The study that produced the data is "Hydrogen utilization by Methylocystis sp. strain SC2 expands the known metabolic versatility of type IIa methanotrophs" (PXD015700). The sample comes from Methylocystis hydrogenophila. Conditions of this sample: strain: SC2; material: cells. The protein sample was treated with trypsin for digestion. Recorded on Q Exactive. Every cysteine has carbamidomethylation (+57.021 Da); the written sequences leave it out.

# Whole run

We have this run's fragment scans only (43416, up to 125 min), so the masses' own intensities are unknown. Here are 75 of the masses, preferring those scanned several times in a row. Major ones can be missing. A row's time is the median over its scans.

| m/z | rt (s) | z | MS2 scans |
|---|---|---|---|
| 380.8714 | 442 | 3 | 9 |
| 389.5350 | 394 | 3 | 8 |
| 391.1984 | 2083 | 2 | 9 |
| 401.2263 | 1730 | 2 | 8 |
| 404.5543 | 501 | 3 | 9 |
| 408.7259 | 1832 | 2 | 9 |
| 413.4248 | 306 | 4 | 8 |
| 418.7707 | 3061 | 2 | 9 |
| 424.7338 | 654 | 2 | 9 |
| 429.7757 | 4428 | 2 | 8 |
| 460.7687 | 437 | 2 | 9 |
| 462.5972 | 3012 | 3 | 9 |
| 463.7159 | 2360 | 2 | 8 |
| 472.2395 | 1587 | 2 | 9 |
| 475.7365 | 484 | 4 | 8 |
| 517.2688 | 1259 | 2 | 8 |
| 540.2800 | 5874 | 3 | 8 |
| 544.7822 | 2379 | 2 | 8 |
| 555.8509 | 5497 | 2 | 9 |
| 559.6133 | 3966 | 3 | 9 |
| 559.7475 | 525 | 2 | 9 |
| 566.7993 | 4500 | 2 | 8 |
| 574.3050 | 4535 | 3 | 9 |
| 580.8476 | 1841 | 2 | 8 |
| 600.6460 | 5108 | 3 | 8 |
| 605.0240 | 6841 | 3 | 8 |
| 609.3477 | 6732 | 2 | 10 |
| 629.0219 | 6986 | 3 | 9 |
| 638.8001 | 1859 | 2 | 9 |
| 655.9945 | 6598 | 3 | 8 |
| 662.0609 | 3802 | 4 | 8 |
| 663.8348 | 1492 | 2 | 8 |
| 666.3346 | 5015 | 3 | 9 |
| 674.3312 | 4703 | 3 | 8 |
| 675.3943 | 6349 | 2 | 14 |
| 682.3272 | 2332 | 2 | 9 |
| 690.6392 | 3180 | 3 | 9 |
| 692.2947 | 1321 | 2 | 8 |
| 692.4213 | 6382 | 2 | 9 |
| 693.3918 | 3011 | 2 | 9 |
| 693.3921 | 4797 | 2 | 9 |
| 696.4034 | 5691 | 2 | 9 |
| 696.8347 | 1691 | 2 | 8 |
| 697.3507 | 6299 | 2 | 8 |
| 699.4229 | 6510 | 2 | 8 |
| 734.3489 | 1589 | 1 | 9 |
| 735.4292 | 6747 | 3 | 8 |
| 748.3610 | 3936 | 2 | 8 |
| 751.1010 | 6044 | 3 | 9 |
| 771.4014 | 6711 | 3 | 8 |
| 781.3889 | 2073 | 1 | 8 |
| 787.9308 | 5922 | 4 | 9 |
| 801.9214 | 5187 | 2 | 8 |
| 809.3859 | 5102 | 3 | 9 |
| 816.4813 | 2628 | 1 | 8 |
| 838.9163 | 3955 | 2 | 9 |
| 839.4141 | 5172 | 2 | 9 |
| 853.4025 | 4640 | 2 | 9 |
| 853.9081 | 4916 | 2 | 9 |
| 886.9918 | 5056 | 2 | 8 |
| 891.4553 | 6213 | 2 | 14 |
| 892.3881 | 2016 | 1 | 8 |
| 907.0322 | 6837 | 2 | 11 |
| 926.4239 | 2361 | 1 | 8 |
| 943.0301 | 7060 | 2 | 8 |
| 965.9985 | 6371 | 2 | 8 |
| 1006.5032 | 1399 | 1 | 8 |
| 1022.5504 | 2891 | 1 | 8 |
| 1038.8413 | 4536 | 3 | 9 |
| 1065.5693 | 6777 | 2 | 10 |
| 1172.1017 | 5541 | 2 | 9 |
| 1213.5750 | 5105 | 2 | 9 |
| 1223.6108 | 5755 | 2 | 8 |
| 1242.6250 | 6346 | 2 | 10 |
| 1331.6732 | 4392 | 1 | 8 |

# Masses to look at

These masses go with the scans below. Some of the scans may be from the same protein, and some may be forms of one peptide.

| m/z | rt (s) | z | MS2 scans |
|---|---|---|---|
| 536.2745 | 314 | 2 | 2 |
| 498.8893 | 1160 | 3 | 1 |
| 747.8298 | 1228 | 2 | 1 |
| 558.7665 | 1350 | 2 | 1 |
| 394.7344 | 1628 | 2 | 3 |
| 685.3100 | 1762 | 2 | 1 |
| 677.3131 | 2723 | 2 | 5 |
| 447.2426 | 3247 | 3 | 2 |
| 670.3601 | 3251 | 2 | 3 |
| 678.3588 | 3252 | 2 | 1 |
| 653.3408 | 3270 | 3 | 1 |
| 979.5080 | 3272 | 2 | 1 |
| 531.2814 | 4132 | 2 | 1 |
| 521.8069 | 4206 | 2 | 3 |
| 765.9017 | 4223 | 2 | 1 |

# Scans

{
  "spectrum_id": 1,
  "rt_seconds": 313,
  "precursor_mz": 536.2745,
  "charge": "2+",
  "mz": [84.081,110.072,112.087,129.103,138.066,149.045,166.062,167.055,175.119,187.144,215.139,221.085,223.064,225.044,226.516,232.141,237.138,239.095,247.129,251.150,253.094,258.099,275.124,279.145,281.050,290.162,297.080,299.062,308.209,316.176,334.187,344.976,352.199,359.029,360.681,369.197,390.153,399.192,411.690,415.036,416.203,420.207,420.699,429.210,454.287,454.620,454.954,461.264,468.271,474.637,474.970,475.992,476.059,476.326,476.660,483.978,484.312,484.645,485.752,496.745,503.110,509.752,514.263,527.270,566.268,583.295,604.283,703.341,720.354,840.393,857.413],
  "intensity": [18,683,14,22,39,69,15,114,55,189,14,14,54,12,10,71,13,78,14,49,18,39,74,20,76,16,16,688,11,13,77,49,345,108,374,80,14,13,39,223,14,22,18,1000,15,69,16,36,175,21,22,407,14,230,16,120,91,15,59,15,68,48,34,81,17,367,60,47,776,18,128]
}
Rank 1: TLHHDVHGR 99%
From: Small ribosomal subunit protein uS5 (rpsE, A0A3G8M7A5, Methylocystis rosea)
Peaks accounted for:
immonium H: 110.07
immonium R-NH3: 112.09
y1: 175.12
a2: 187.14
b2: 215.14
y2: 232.14
internal HH-CO: 247.13
internal LH: 251.15
internal HD: 253.09
internal HH: 275.12
b3-H2O: 334.19
b3: 352.20
y6²⁺: 360.68
y3: 369.20
internal HHD: 390.15
y7-H2O²⁺: 420.21
y7-NH3²⁺: 420.70
y7²⁺: 429.21
y4: 468.27
y8²⁺: 485.75
p-H2O²⁺: 527.27
y5-NH3: 566.27
y5: 583.30
b5: 604.28
y6: 720.35
y7-NH3: 840.39
y7: 857.41

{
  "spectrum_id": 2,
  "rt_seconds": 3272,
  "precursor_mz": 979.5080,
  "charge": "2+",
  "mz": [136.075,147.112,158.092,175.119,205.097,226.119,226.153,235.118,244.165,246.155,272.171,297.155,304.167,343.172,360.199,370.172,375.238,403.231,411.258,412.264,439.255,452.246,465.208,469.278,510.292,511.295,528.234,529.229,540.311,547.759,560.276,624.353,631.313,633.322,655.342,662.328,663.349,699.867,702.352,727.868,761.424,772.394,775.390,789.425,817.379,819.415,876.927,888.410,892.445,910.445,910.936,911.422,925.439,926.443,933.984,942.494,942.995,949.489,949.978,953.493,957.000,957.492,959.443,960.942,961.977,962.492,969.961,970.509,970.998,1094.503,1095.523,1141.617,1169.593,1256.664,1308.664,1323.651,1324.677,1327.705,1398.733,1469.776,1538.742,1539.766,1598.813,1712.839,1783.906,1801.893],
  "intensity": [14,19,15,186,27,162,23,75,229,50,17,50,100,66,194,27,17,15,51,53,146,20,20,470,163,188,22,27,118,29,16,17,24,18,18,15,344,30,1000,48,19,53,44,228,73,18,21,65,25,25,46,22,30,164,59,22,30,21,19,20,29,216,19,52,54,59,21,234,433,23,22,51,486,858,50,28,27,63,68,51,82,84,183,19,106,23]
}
Rank 1: FGVVTERPLAADAAAENAR 99%
From: DUF541 domain-containing protein (EHO51_05475, A0A3G8M2M9, Methylocystis rosea)
Peaks accounted for:
y1-NH3: 158.09
y1: 175.12
b2: 205.10
y2: 246.16
b3: 304.17
y3-NH3: 343.17
y3: 360.20
a4: 375.24
b4: 403.23
y5: 560.28
y6: 631.31
b6: 633.32
b13-H2O²⁺: 655.34
y13²⁺: 663.35
b14²⁺: 699.87
y7: 702.35
y14²⁺: 727.87
a7: 761.42
b7-NH3: 772.39
b7: 789.43
y8: 817.38
y16-NH3²⁺: 819.42
y9: 888.41
b18²⁺: 892.45
y10: 959.44
p-H2O²⁺: 970.51
p-NH3²⁺: 971.00
b11: 1141.62
y12: 1169.59
b12: 1256.66
y13-NH3: 1308.66
b13: 1327.71
b14: 1398.73
b15: 1469.78
y15-NH3: 1538.74
b16: 1598.81
b17: 1712.84
b18: 1783.91

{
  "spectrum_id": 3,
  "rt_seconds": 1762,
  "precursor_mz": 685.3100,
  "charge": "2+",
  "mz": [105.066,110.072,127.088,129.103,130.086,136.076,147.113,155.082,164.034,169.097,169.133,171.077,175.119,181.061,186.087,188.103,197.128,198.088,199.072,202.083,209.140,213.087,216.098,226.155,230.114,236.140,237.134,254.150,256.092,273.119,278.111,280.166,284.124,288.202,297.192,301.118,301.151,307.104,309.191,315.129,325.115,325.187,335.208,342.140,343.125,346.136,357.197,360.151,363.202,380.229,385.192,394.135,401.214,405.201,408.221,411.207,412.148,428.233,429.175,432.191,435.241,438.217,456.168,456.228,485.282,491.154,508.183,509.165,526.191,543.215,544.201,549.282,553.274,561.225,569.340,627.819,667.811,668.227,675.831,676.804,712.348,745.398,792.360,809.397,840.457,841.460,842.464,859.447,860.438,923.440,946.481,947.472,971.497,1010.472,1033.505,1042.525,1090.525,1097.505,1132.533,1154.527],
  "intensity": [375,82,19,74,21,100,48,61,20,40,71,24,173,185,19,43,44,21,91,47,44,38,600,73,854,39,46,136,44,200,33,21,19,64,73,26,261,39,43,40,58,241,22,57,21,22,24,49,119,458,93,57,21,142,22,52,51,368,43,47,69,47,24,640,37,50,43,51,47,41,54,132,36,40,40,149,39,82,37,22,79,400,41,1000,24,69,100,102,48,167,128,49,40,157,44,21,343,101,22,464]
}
Rank 1: SQGSSNPYNM[Oxidation]IR 99%
From: Small ribosomal subunit protein uS5 (rpsE, A0A3G8M7A5, Methylocystis rosea)
Peaks accounted for:
immonium Y: 136.08
y1: 175.12
a2: 188.10
b2-H2O: 198.09
b2-NH3: 199.07
b2: 216.10
b3-NH3: 256.09
b3: 273.12
y2: 288.20
b4-H2O: 342.14
b4-NH3: 343.13
internal GSSN: 346.14
b4: 360.15
y6²⁺: 405.20
b5-H2O: 429.18
y3: 435.24
y4-CH4SO: 485.28
b6-H2O: 543.22
b6-NH3: 544.20
y4: 549.28
b6: 561.23
p-NH3²⁺: 676.80
y5: 712.35
y6-CH4SO: 745.40
y6: 809.40
y7-CH4SO: 859.45
y7: 923.44
y8: 1010.47
y9-CH4SO: 1033.51
y10-CH4SO: 1090.53
y9: 1097.51
y10: 1154.53

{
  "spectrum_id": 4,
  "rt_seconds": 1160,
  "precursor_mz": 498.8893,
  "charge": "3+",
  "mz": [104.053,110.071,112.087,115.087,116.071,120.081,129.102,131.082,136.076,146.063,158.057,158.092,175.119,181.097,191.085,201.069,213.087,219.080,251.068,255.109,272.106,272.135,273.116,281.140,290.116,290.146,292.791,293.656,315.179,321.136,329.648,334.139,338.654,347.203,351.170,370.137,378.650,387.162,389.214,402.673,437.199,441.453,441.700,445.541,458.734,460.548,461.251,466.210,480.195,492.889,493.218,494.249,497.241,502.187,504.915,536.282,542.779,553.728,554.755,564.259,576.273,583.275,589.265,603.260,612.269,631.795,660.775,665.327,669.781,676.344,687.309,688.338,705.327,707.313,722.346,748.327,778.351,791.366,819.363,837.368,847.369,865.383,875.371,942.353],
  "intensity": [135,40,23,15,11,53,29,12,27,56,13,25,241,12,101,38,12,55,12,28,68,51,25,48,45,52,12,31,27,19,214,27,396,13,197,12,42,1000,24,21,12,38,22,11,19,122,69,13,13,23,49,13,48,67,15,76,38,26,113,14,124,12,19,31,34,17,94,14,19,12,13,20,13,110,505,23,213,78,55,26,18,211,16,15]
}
Rank 1: DRDDRDGEFVDR 99%
From: Small ribosomal subunit protein uS5 (rpsE, A0A3G8M7A5, Methylocystis rosea)
Peaks accounted for:
immonium R-NH3: 112.09
immonium F: 120.08
y1-NH3: 158.09
y1: 175.12
b2-NH3: 255.11
b2: 272.14
y2-NH3: 273.12
y2: 290.15
b5-NH3²⁺: 321.14
b5²⁺: 329.65
internal GEF: 334.14
b3-NH3: 370.14
b6-NH3²⁺: 378.65
b3: 387.16
y3: 389.21
y11³⁺: 460.55
b8²⁺: 480.20
p-H2O³⁺: 492.89
p-NH3³⁺: 493.22
y8²⁺: 497.24
b4: 502.19
y4: 536.28
b9²⁺: 553.73
y9²⁺: 554.76
b10²⁺: 603.26
y10²⁺: 612.27
b11²⁺: 660.78
y5: 665.33
y6-NH3: 705.33
y6: 722.35
y7-H2O: 819.36
y7: 837.37
b8-NH3: 942.35
Likely also present: MSAMDNATR [z=2] - b2 219.08, b3 290.12, y3 347.20, y5 576.27, y6 707.31, y7 778.35, y8 865.38

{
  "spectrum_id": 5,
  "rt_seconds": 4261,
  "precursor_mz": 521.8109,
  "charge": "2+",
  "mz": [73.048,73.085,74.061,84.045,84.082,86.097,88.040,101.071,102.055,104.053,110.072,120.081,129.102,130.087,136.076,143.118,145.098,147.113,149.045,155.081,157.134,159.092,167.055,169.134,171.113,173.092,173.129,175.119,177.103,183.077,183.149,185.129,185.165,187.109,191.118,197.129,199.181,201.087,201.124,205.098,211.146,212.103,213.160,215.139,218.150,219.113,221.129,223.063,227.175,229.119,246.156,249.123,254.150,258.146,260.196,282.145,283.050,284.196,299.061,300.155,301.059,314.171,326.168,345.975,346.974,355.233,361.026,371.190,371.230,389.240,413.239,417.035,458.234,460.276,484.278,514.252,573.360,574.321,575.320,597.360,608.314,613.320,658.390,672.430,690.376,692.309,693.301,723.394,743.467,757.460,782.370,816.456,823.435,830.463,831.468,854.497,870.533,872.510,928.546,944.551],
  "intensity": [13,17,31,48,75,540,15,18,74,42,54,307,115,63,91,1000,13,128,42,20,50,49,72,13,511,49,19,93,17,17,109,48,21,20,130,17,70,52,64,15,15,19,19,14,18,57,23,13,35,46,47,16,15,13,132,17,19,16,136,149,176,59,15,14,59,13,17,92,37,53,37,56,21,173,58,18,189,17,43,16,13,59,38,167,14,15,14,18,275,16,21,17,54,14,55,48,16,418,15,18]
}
Rank 1: AVEAVLAELK 99%
From: DUF541 domain-containing protein (EHO51_05475, A0A3G8M2M9, Methylocystis rosea)
Peaks accounted for:
immonium E-H2O: 84.05
immonium K-NH3: 84.08
immonium L/I: 86.10
immonium E: 102.06
y1-H2O: 129.10
y1-NH3: 130.09
a2: 143.12
y1: 147.11
internal LA-CO: 157.13
b2: 171.11
internal EA-CO: 173.09
internal EA-H2O: 183.08
internal LA: 185.13
internal VL-CO: 185.17
internal EA: 201.09
internal VE-CO: 201.12
internal VL: 213.16
internal VE: 229.12
y2: 260.20
b3-H2O: 282.15
internal AVL: 284.20
b3: 300.16
internal LAE: 314.17
internal AVLA: 355.23
b4: 371.19
y3-H2O: 371.23
y3: 389.24
internal EAVL: 413.24
y4: 460.28
y5: 573.36
y6: 672.43
y7: 743.47
y8-H2O: 854.50
y8: 872.51

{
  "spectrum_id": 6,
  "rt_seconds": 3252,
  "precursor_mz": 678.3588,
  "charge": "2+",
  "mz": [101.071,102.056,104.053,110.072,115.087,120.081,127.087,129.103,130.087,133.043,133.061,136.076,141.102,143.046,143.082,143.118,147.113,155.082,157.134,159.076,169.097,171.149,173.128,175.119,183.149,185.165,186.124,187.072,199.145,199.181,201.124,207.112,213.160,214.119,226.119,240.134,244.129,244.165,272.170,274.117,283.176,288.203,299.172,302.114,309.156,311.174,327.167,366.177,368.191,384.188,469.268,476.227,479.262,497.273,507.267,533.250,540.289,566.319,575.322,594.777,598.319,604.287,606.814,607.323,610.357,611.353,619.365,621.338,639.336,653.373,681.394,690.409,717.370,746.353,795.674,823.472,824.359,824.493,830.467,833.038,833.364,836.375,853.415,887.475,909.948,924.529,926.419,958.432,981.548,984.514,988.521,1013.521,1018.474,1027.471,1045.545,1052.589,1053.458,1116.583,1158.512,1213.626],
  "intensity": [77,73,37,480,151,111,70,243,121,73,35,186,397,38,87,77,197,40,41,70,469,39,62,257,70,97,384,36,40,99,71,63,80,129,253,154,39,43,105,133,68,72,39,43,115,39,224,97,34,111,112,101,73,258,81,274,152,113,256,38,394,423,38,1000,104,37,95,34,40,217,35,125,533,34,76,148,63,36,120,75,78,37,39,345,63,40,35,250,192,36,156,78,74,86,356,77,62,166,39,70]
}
Rank 1: AAPAGTGIIAGGPM[Oxidation]R 99%
From: Small ribosomal subunit protein uS5 (rpsE, A0A3G8M7A5, Methylocystis rosea)
Peaks accounted for:
immonium M: 104.05
a2: 115.09
b2: 143.08
y1: 175.12
internal PAG: 226.12
b3: 240.13
a4: 283.18
internal IAGG: 299.17
b4: 311.17
internal PAGT: 327.17
b5: 368.19
internal PAGTG: 384.19
y4: 476.23
internal PAGTGI: 497.27
y5: 533.25
y6-CH4SO: 540.29
y13-CH4SO²⁺: 575.32
y13-H2O²⁺: 598.32
y6: 604.29
y13²⁺: 607.32
a8: 611.35
b8-H2O: 621.34
b8: 639.34
y7-CH4SO: 653.37
y7: 717.37
b10: 823.47
y8: 830.47
y9: 887.48
y10-CH4SO: 924.53
y11-CH4SO: 981.55
y10: 988.52
y11: 1045.55
y12-CH4SO: 1052.59
y12: 1116.58
y13: 1213.63

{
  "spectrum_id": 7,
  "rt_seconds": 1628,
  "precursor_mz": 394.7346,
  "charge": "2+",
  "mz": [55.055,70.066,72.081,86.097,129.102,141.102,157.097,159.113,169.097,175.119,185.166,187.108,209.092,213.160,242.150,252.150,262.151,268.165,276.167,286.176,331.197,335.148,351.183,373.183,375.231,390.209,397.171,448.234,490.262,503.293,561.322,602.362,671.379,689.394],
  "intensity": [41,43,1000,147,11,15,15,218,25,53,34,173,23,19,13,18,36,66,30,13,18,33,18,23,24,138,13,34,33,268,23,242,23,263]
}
Rank 1: VSVLQSR 99%
From: Small ribosomal subunit protein uS5 (rpsE, A0A3G8M7A5, Methylocystis rosea)
Peaks accounted for:
immonium V: 72.08
immonium L/I: 86.10
a2: 159.11
b2-H2O: 169.10
y1: 175.12
internal VL-CO: 185.17
b2: 187.11
internal VL: 213.16
internal LQ: 242.15
y4²⁺: 252.15
y2: 262.15
b3-H2O: 268.17
b3: 286.18
y3-NH3: 373.18
y3: 390.21
y4: 503.29
y5: 602.36
y6-H2O: 671.38
y6: 689.39

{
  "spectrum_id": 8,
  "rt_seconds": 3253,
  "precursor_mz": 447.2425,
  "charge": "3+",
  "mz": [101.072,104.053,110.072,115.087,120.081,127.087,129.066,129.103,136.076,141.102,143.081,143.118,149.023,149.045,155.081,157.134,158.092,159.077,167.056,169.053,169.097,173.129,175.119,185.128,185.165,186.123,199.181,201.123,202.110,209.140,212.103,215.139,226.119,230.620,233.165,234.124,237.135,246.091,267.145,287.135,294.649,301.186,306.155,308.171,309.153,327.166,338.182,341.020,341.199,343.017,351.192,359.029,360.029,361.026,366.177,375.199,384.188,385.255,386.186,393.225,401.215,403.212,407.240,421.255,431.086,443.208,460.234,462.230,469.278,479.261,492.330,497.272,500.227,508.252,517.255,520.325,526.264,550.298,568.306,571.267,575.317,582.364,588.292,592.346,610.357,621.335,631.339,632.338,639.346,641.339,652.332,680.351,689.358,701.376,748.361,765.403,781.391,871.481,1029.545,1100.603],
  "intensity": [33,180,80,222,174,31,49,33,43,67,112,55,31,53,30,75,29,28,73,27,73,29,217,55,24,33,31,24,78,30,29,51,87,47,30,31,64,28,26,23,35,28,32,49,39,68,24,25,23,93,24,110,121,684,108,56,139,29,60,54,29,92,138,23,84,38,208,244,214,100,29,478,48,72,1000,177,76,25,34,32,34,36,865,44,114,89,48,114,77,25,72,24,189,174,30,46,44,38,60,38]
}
Compared with scan 6, the neutral mass is about 16.00 Da lighter. Recurring here: that scan's b2, b8 and y1. Shifted by that mass: that scan's y4 to 460.23, y5 to 517.26, y6 to 588.29, y7 to 701.38, y9 to 871.48.
Rank 1: AAPAGTGIIAGGPMR 99%
From: Small ribosomal subunit protein uS5 (rpsE, A0A3G8M7A5, Methylocystis rosea)
Peaks accounted for:
internal AG-CO: 101.07
immonium M: 104.05
a2: 115.09
internal GP-CO: 127.09
internal AG: 129.07
internal AP-CO: 141.10
b2: 143.08
internal GP: 155.08
internal IA-CO: 157.13
y1-NH3: 158.09
internal GT: 159.08
internal AP: 169.10
y1: 175.12
internal IA: 185.13
y3²⁺: 202.11
internal GGP: 212.10
internal PAG: 226.12
y4²⁺: 230.62
internal AGTG: 287.14
y6²⁺: 294.65
internal PAGT: 327.17
y7²⁺: 351.19
internal PAGTG: 384.19
y3-NH3: 386.19
y3: 403.21
y4-NH3: 443.21
y4: 460.23
internal PAGTGI: 497.27
y5-NH3: 500.23
b7-H2O: 508.25
y5: 517.26
b7: 526.26
y6-NH3: 571.27
y6: 588.29
b8-H2O: 621.34
b8: 639.35
y7: 701.38
y9: 871.48
y11: 1029.55
Likely also present: HVAVLMGGLSAER [z=3] - b2 237.14, b3 308.17, y3 375.20, b4 407.24, y4 462.23, b5 520.33, y5 575.32, y6 632.34, y7 689.36, b8 765.40

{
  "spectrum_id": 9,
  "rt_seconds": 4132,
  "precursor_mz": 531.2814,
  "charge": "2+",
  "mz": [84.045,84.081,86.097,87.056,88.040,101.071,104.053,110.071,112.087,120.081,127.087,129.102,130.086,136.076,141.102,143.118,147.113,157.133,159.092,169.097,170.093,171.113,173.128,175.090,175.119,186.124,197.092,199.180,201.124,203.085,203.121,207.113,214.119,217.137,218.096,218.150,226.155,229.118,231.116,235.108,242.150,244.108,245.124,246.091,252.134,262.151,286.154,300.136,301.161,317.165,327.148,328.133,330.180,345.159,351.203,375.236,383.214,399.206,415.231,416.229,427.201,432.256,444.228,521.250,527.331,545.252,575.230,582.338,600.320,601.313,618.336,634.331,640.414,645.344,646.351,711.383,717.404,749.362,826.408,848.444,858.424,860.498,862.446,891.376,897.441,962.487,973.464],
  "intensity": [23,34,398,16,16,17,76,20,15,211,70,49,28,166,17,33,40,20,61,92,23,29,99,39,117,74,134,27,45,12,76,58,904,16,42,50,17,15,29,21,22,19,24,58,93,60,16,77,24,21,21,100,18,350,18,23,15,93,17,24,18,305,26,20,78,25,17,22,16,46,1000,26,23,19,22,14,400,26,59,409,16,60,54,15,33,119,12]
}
Rank 1: VNMVWGLSR 99%
From: DUF541 domain-containing protein (EHO51_05475, A0A3G8M2M9, Methylocystis rosea)
Peaks accounted for:
immonium L/I: 86.10
immonium N: 87.06
immonium M: 104.05
immonium R-NH3: 112.09
internal GL-CO: 143.12
immonium W: 159.09
internal GL: 171.11
y1: 175.12
a2: 186.12
b2-NH3: 197.09
internal MV-CO: 203.12
b2: 214.12
internal NM-CO: 218.10
internal MV: 231.12
internal WG: 244.11
y2-NH3: 245.12
internal NM: 246.09
y2: 262.15
internal VW: 286.15
y5-NH3²⁺: 301.16
a3: 317.17
b3-H2O: 327.15
b3-NH3: 328.13
b3: 345.16
y3: 375.24
y4-NH3: 415.23
a4: 416.23
b4-NH3: 427.20
y4: 432.26
b4: 444.23
y5-H2O: 600.32
y5-NH3: 601.31
y5: 618.34
y6: 717.40
y7: 848.44
y8: 962.49
Likely also present: SILDLCVSR [z=2] - b2 201.12, y4 521.25, y5 634.33, y6 749.36, y7 862.45

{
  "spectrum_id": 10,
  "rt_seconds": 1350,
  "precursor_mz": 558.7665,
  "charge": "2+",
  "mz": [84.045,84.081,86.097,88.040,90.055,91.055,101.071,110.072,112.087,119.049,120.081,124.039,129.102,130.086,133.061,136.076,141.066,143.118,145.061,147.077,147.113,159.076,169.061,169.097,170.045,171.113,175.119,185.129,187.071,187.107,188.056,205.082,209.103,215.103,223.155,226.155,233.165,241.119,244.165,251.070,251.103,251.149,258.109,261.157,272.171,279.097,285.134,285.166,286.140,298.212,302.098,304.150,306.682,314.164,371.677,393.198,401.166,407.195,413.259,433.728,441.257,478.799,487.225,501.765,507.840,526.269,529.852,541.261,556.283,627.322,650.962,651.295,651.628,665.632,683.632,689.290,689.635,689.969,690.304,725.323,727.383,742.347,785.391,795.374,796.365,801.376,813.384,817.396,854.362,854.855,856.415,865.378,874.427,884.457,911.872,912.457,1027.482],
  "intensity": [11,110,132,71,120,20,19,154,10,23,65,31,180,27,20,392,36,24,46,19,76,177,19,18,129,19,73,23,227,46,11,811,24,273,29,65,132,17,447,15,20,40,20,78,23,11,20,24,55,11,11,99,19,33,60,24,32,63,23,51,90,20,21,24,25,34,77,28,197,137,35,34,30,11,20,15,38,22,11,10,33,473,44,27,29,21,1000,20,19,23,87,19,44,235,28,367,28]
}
Rank 1: RQGVDADAVDA 99%
From: Small ribosomal subunit protein uS5 (rpsE, A0A3G8M7A5, Methylocystis rosea)
Peaks accounted for:
immonium Q-NH3: 84.05
immonium D: 88.04
y1: 90.06
immonium Q: 101.07
immonium R-NH3: 112.09
internal AV-CO: 143.12
internal AV: 171.11
y2-H2O: 187.07
internal VD-CO: 187.11
y2: 205.08
internal VD: 215.10
internal ADA: 258.11
b2: 285.17
y3-H2O: 286.14
internal DAD: 302.10
y3: 304.15
b6²⁺: 314.16
b7²⁺: 371.68
internal VDAD: 401.17
b8²⁺: 407.20
a4: 413.26
b4: 441.26
b5: 556.28
b6: 627.32
b7-NH3: 725.32
b7: 742.35
a8: 785.39
b8-H2O: 795.37
b8-NH3: 796.37
b8: 813.38
a9: 884.46
b9: 912.46
b10: 1027.48

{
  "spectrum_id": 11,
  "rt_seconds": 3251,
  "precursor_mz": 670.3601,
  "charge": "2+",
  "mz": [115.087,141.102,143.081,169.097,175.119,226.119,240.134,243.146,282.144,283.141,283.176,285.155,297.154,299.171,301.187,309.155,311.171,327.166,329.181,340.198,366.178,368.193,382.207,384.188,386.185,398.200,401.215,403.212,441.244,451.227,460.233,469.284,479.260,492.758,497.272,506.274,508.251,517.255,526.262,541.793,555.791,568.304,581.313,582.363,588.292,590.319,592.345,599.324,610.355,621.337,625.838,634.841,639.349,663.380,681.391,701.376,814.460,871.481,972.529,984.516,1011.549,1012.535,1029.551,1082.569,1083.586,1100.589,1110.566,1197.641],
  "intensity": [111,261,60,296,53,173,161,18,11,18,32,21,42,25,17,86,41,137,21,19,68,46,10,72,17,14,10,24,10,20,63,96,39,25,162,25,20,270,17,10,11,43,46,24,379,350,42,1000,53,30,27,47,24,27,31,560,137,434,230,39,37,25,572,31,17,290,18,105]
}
Same neutral mass as scan 8, at another charge and at about the same time. Shared peaks include that scan's y1, y3, y4, y5, y6, y7, y9 and y11.
Rank 1: AAPAGTGIIAGGPMR 99%
From: Small ribosomal subunit protein uS5 (rpsE, A0A3G8M7A5, Methylocystis rosea)
Peaks accounted for:
a2: 115.09
internal AP-CO: 141.10
b2: 143.08
internal AP: 169.10
y1: 175.12
internal PAG: 226.12
b3: 240.13
internal AGGP: 283.14
a4: 283.18
internal APAG: 297.15
internal IAGG: 299.17
b4: 311.17
internal PAGT: 327.17
internal GTGI: 329.18
a5: 340.20
b5: 368.19
internal PAGTG: 384.19
y3-NH3: 386.19
y3: 403.21
b6-H2O: 451.23
y4: 460.23
internal PAGTGI: 497.27
y11-H2O²⁺: 506.27
b7-H2O: 508.25
y5: 517.26
b7: 526.26
y12-H2O²⁺: 541.79
y6: 588.29
y13-H2O²⁺: 590.32
y13²⁺: 599.32
b8-H2O: 621.34
y14-H2O²⁺: 625.84
y14²⁺: 634.84
b8: 639.35
y7: 701.38
y8: 814.46
y9: 871.48
y10: 972.53
y11-H2O: 1011.55
y11: 1029.55
y12-H2O: 1082.57
y12: 1100.59
y13: 1197.64

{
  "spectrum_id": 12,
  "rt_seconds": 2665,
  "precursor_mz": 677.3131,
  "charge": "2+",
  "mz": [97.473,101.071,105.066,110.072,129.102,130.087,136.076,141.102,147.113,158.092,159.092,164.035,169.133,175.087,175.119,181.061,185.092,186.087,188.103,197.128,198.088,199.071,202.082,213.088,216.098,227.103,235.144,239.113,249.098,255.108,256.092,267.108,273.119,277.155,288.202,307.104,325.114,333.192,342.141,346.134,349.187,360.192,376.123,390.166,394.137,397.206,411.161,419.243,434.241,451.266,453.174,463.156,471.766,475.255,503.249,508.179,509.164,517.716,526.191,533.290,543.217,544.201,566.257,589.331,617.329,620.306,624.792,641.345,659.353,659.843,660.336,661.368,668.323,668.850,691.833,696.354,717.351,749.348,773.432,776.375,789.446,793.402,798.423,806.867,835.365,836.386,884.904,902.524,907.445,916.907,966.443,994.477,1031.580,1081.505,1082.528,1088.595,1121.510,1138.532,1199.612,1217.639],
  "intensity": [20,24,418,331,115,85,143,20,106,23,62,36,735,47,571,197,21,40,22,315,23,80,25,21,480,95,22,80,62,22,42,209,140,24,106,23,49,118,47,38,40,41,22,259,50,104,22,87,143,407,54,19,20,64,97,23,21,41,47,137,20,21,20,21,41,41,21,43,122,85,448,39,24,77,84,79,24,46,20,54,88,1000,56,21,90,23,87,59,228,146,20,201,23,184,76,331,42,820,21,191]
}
Compared with scan 3, this peptide measures about 15.99 Da lighter. Shared peaks include scan 3's b2, b3, y1 and y2. Shifted by that mass, divided by the ion's charge: that scan's y3 to 419.24, y4 to 533.29, y5 to 696.35, y6 to 793.40, y6²⁺ to 397.21.
Rank 1: SQGSSNPYNMIR 99%
From: Small ribosomal subunit protein uS5 (rpsE, A0A3G8M7A5, Methylocystis rosea)
Peaks accounted for:
immonium Q: 101.07
immonium Y: 136.08
y1-NH3: 158.09
y1: 175.12
a2: 188.10
b2-H2O: 198.09
b2-NH3: 199.07
b2: 216.10
b3-H2O: 255.11
b3-NH3: 256.09
b3: 273.12
y2: 288.20
b4-H2O: 342.14
internal GSSN: 346.13
y6²⁺: 397.21
y3: 419.24
y4: 533.29
b6-H2O: 543.22
b6-NH3: 544.20
y11-H2O²⁺: 624.79
y5: 696.35
y6-NH3: 776.38
y6: 793.40
y7: 907.45
y8: 994.48
y9: 1081.51
y10-NH3: 1121.51
y10: 1138.53

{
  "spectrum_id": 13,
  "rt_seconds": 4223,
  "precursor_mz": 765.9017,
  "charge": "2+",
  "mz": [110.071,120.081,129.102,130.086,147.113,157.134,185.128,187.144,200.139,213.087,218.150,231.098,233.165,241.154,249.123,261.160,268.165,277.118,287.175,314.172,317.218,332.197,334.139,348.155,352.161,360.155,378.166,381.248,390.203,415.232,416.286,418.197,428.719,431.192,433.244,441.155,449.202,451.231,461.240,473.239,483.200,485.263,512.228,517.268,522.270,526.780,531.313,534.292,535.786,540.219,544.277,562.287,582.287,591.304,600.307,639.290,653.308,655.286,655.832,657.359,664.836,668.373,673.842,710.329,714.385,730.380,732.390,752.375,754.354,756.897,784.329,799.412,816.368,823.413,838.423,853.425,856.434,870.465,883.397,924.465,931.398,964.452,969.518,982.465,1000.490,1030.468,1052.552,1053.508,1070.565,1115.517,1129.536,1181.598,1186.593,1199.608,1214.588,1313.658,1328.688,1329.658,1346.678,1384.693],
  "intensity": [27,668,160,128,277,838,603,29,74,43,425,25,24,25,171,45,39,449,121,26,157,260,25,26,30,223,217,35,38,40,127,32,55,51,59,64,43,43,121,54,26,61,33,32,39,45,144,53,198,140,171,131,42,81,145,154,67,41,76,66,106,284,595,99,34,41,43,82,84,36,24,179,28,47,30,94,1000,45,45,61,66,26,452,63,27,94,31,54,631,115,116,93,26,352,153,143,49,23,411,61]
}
Rank 1: AIFETLGMHDVVAK 99%
From: Small ribosomal subunit protein uS5 (rpsE, A0A3G8M7A5, Methylocystis rosea)
Peaks accounted for:
immonium H: 110.07
immonium F: 120.08
y1-H2O: 129.10
y1-NH3: 130.09
y1: 147.11
a2: 157.13
b2: 185.13
y2-H2O: 200.14
internal ET-H2O: 213.09
y2: 218.15
internal ET: 231.10
internal IF-CO: 233.17
internal FE-CO: 249.12
internal IF: 261.16
internal FE: 277.12
internal DVV: 314.17
y3: 317.22
b3: 332.20
internal HDV: 352.16
internal FET-H2O: 360.16
internal FET: 378.17
internal IFE: 390.20
y4: 416.29
y8²⁺: 428.72
a4: 433.24
internal GMHD: 441.16
internal HDVV: 451.23
b4: 461.24
internal MHDV: 483.20
y9²⁺: 485.26
y10-H2O²⁺: 526.78
y5: 531.31
a5: 534.29
y10²⁺: 535.79
b5-H2O: 544.28
b5: 562.29
y11-H2O²⁺: 591.30
y11²⁺: 600.31
b6-H2O: 657.36
y12-H2O²⁺: 664.84
y6: 668.37
y12²⁺: 673.84
b7-H2O: 714.39
y13²⁺: 730.38
b7: 732.39
p-H2O²⁺: 756.90
y7: 799.41
y8-H2O: 838.42
y8: 856.43
y9: 969.52
b9: 1000.49
y10-H2O: 1052.55
y10: 1070.57
b10: 1115.52
y11-H2O: 1181.60
a11: 1186.59
y11: 1199.61
b11: 1214.59
b12: 1313.66
y12-NH3: 1329.66
y12: 1346.68
b13: 1384.69

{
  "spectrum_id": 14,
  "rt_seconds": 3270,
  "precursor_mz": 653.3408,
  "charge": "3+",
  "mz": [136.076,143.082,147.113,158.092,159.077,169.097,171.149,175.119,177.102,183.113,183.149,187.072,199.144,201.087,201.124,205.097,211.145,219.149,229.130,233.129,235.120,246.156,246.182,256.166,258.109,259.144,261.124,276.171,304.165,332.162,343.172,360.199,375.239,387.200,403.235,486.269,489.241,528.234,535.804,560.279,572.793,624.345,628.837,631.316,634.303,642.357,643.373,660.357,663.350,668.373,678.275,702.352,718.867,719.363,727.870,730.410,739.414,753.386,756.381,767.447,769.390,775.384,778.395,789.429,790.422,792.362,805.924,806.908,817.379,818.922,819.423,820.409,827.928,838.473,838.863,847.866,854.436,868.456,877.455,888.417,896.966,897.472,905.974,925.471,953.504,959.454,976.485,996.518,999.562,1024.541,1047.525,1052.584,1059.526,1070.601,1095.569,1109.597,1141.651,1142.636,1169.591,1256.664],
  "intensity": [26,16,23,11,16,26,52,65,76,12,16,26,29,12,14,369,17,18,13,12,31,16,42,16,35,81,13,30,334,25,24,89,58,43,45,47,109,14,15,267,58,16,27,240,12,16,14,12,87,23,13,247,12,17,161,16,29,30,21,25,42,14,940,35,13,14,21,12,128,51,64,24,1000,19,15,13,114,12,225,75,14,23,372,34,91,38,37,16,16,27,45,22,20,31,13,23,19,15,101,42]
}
The same neutral mass as scan 2, in a different charge state and at about the same time. Recurring here: scan 2's y6, y7, y8, y9, y10, y12, y13²⁺ and y14²⁺.
Rank 1: FGVVTERPLAADAAAENAR 99%
From: DUF541 domain-containing protein (EHO51_05475, A0A3G8M2M9, Methylocystis rosea)
Peaks accounted for:
internal AA: 143.08
y1-NH3: 158.09
internal AD-CO: 159.08
internal VV-CO: 171.15
y1: 175.12
a2: 177.10
internal VT-H2O: 183.11
internal PL-CO: 183.15
internal AD: 187.07
internal VV: 199.14
internal AE: 201.09
internal VT: 201.12
b2: 205.10
internal PL: 211.15
y2-NH3: 229.13
y2: 246.16
internal GVV: 256.17
internal AAD: 258.11
a3: 276.17
b3: 304.17
y3-NH3: 343.17
y3: 360.20
a4: 375.24
internal TER: 387.20
b4: 403.24
b5-H2O: 486.27
y4: 489.24
b10²⁺: 535.80
y5: 560.28
b12²⁺: 628.84
y6: 631.32
y13²⁺: 663.35
y7: 702.35
y14-H2O²⁺: 718.87
y14-NH3²⁺: 719.36
y14²⁺: 727.87
y15-H2O²⁺: 769.39
y15²⁺: 778.40
b7: 789.43
y8: 817.38
y16-H2O²⁺: 818.92
y16-NH3²⁺: 819.42
y16²⁺: 827.93
y17²⁺: 877.46
y9: 888.42
y18-H2O²⁺: 896.97
y18-H2O²⁺ iso1: 897.47
y18²⁺: 905.97
y10: 959.45
b9: 999.56
b10-H2O: 1052.58
b10: 1070.60
y12: 1169.59
b12: 1256.66

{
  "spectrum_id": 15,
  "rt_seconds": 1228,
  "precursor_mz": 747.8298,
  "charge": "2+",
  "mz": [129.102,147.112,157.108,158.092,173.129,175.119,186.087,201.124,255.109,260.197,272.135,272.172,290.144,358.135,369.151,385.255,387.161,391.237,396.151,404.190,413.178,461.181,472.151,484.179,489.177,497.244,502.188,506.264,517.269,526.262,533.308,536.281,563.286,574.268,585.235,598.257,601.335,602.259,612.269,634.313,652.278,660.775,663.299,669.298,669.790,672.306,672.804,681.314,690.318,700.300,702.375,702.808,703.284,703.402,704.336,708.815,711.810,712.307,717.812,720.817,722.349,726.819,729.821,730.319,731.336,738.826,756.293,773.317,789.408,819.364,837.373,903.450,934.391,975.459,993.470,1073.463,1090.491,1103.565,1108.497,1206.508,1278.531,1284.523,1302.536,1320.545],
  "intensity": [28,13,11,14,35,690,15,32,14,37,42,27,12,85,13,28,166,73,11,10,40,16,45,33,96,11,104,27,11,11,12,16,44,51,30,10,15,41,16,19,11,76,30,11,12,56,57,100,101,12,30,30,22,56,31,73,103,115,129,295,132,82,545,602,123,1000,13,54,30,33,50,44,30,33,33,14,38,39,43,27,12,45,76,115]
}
The same neutral mass as scan 4, at another charge. Shared peaks include that scan's b11²⁺, y1, y2, y4, y6, y7, y8²⁺ and y10²⁺.
Rank 1: DRDDRDGEFVDR 99%
From: Small ribosomal subunit protein uS5 (rpsE, A0A3G8M7A5, Methylocystis rosea)
Peaks accounted for:
y1-H2O: 157.11
y1-NH3: 158.09
y1: 175.12
b2-NH3: 255.11
b2: 272.14
y2: 290.14
b3-H2O: 369.15
b3: 387.16
b4-H2O: 484.18
y8²⁺: 497.24
b4: 502.19
y4: 536.28
y10²⁺: 612.27
b11²⁺: 660.78
y11-H2O²⁺: 681.31
y11²⁺: 690.32
y6-H2O: 704.34
y6: 722.35
p-H2O²⁺: 738.83
b6-NH3: 756.29
b6: 773.32
y7-H2O: 819.36
y7: 837.37
y8-H2O: 975.46
y8: 993.47
y9-H2O: 1090.49
y9: 1108.50
y10-NH3: 1206.51
b11-H2O: 1302.54
b11: 1320.55

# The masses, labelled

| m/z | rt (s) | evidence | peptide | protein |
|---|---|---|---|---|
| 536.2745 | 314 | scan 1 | TLHHDVHGR | rpsE |
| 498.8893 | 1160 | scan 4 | DRDDRDGEFVDR | rpsE |
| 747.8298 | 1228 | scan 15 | DRDDRDGEFVDR | rpsE |
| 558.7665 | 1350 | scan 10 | RQGVDADAVDA | rpsE |
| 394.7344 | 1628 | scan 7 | VSVLQSR | rpsE |
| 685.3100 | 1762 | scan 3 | SQGSSNPYNM[Oxidation]IR | rpsE |
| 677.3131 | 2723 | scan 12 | SQGSSNPYNMIR | rpsE |
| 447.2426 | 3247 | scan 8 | AAPAGTGIIAGGPMR | rpsE |
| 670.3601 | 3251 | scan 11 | AAPAGTGIIAGGPMR | rpsE |
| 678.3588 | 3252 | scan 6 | AAPAGTGIIAGGPM[Oxidation]R | rpsE |
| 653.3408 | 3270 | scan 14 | FGVVTERPLAADAAAENAR | DUF541 domain-containing protein (A0A3G8M2M9) |
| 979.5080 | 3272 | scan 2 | FGVVTERPLAADAAAENAR | DUF541 domain-containing protein (A0A3G8M2M9) |
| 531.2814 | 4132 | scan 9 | VNMVWGLSR | DUF541 domain-containing protein (A0A3G8M2M9) |
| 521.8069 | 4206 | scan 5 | AVEAVLAELK | DUF541 domain-containing protein (A0A3G8M2M9) |
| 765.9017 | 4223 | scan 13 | AIFETLGMHDVVAK | rpsE |

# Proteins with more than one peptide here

- Scans 1, 3, 4, 6, 7, 8, 10, 11, 12, 13 and 15: 7 peptides of Small ribosomal subunit protein uS5 (rpsE, A0A3G8M7A5, Methylocystis rosea). These scans cover residues 14-25, 92-100, 110-150 and 173-190 of its 190 residues.
- Scans 2, 5, 9 and 14: 3 peptides of DUF541 domain-containing protein (EHO51_05475, A0A3G8M2M9, Methylocystis rosea). These scans cover residues 50-78 and 232-240 of its 240 residues.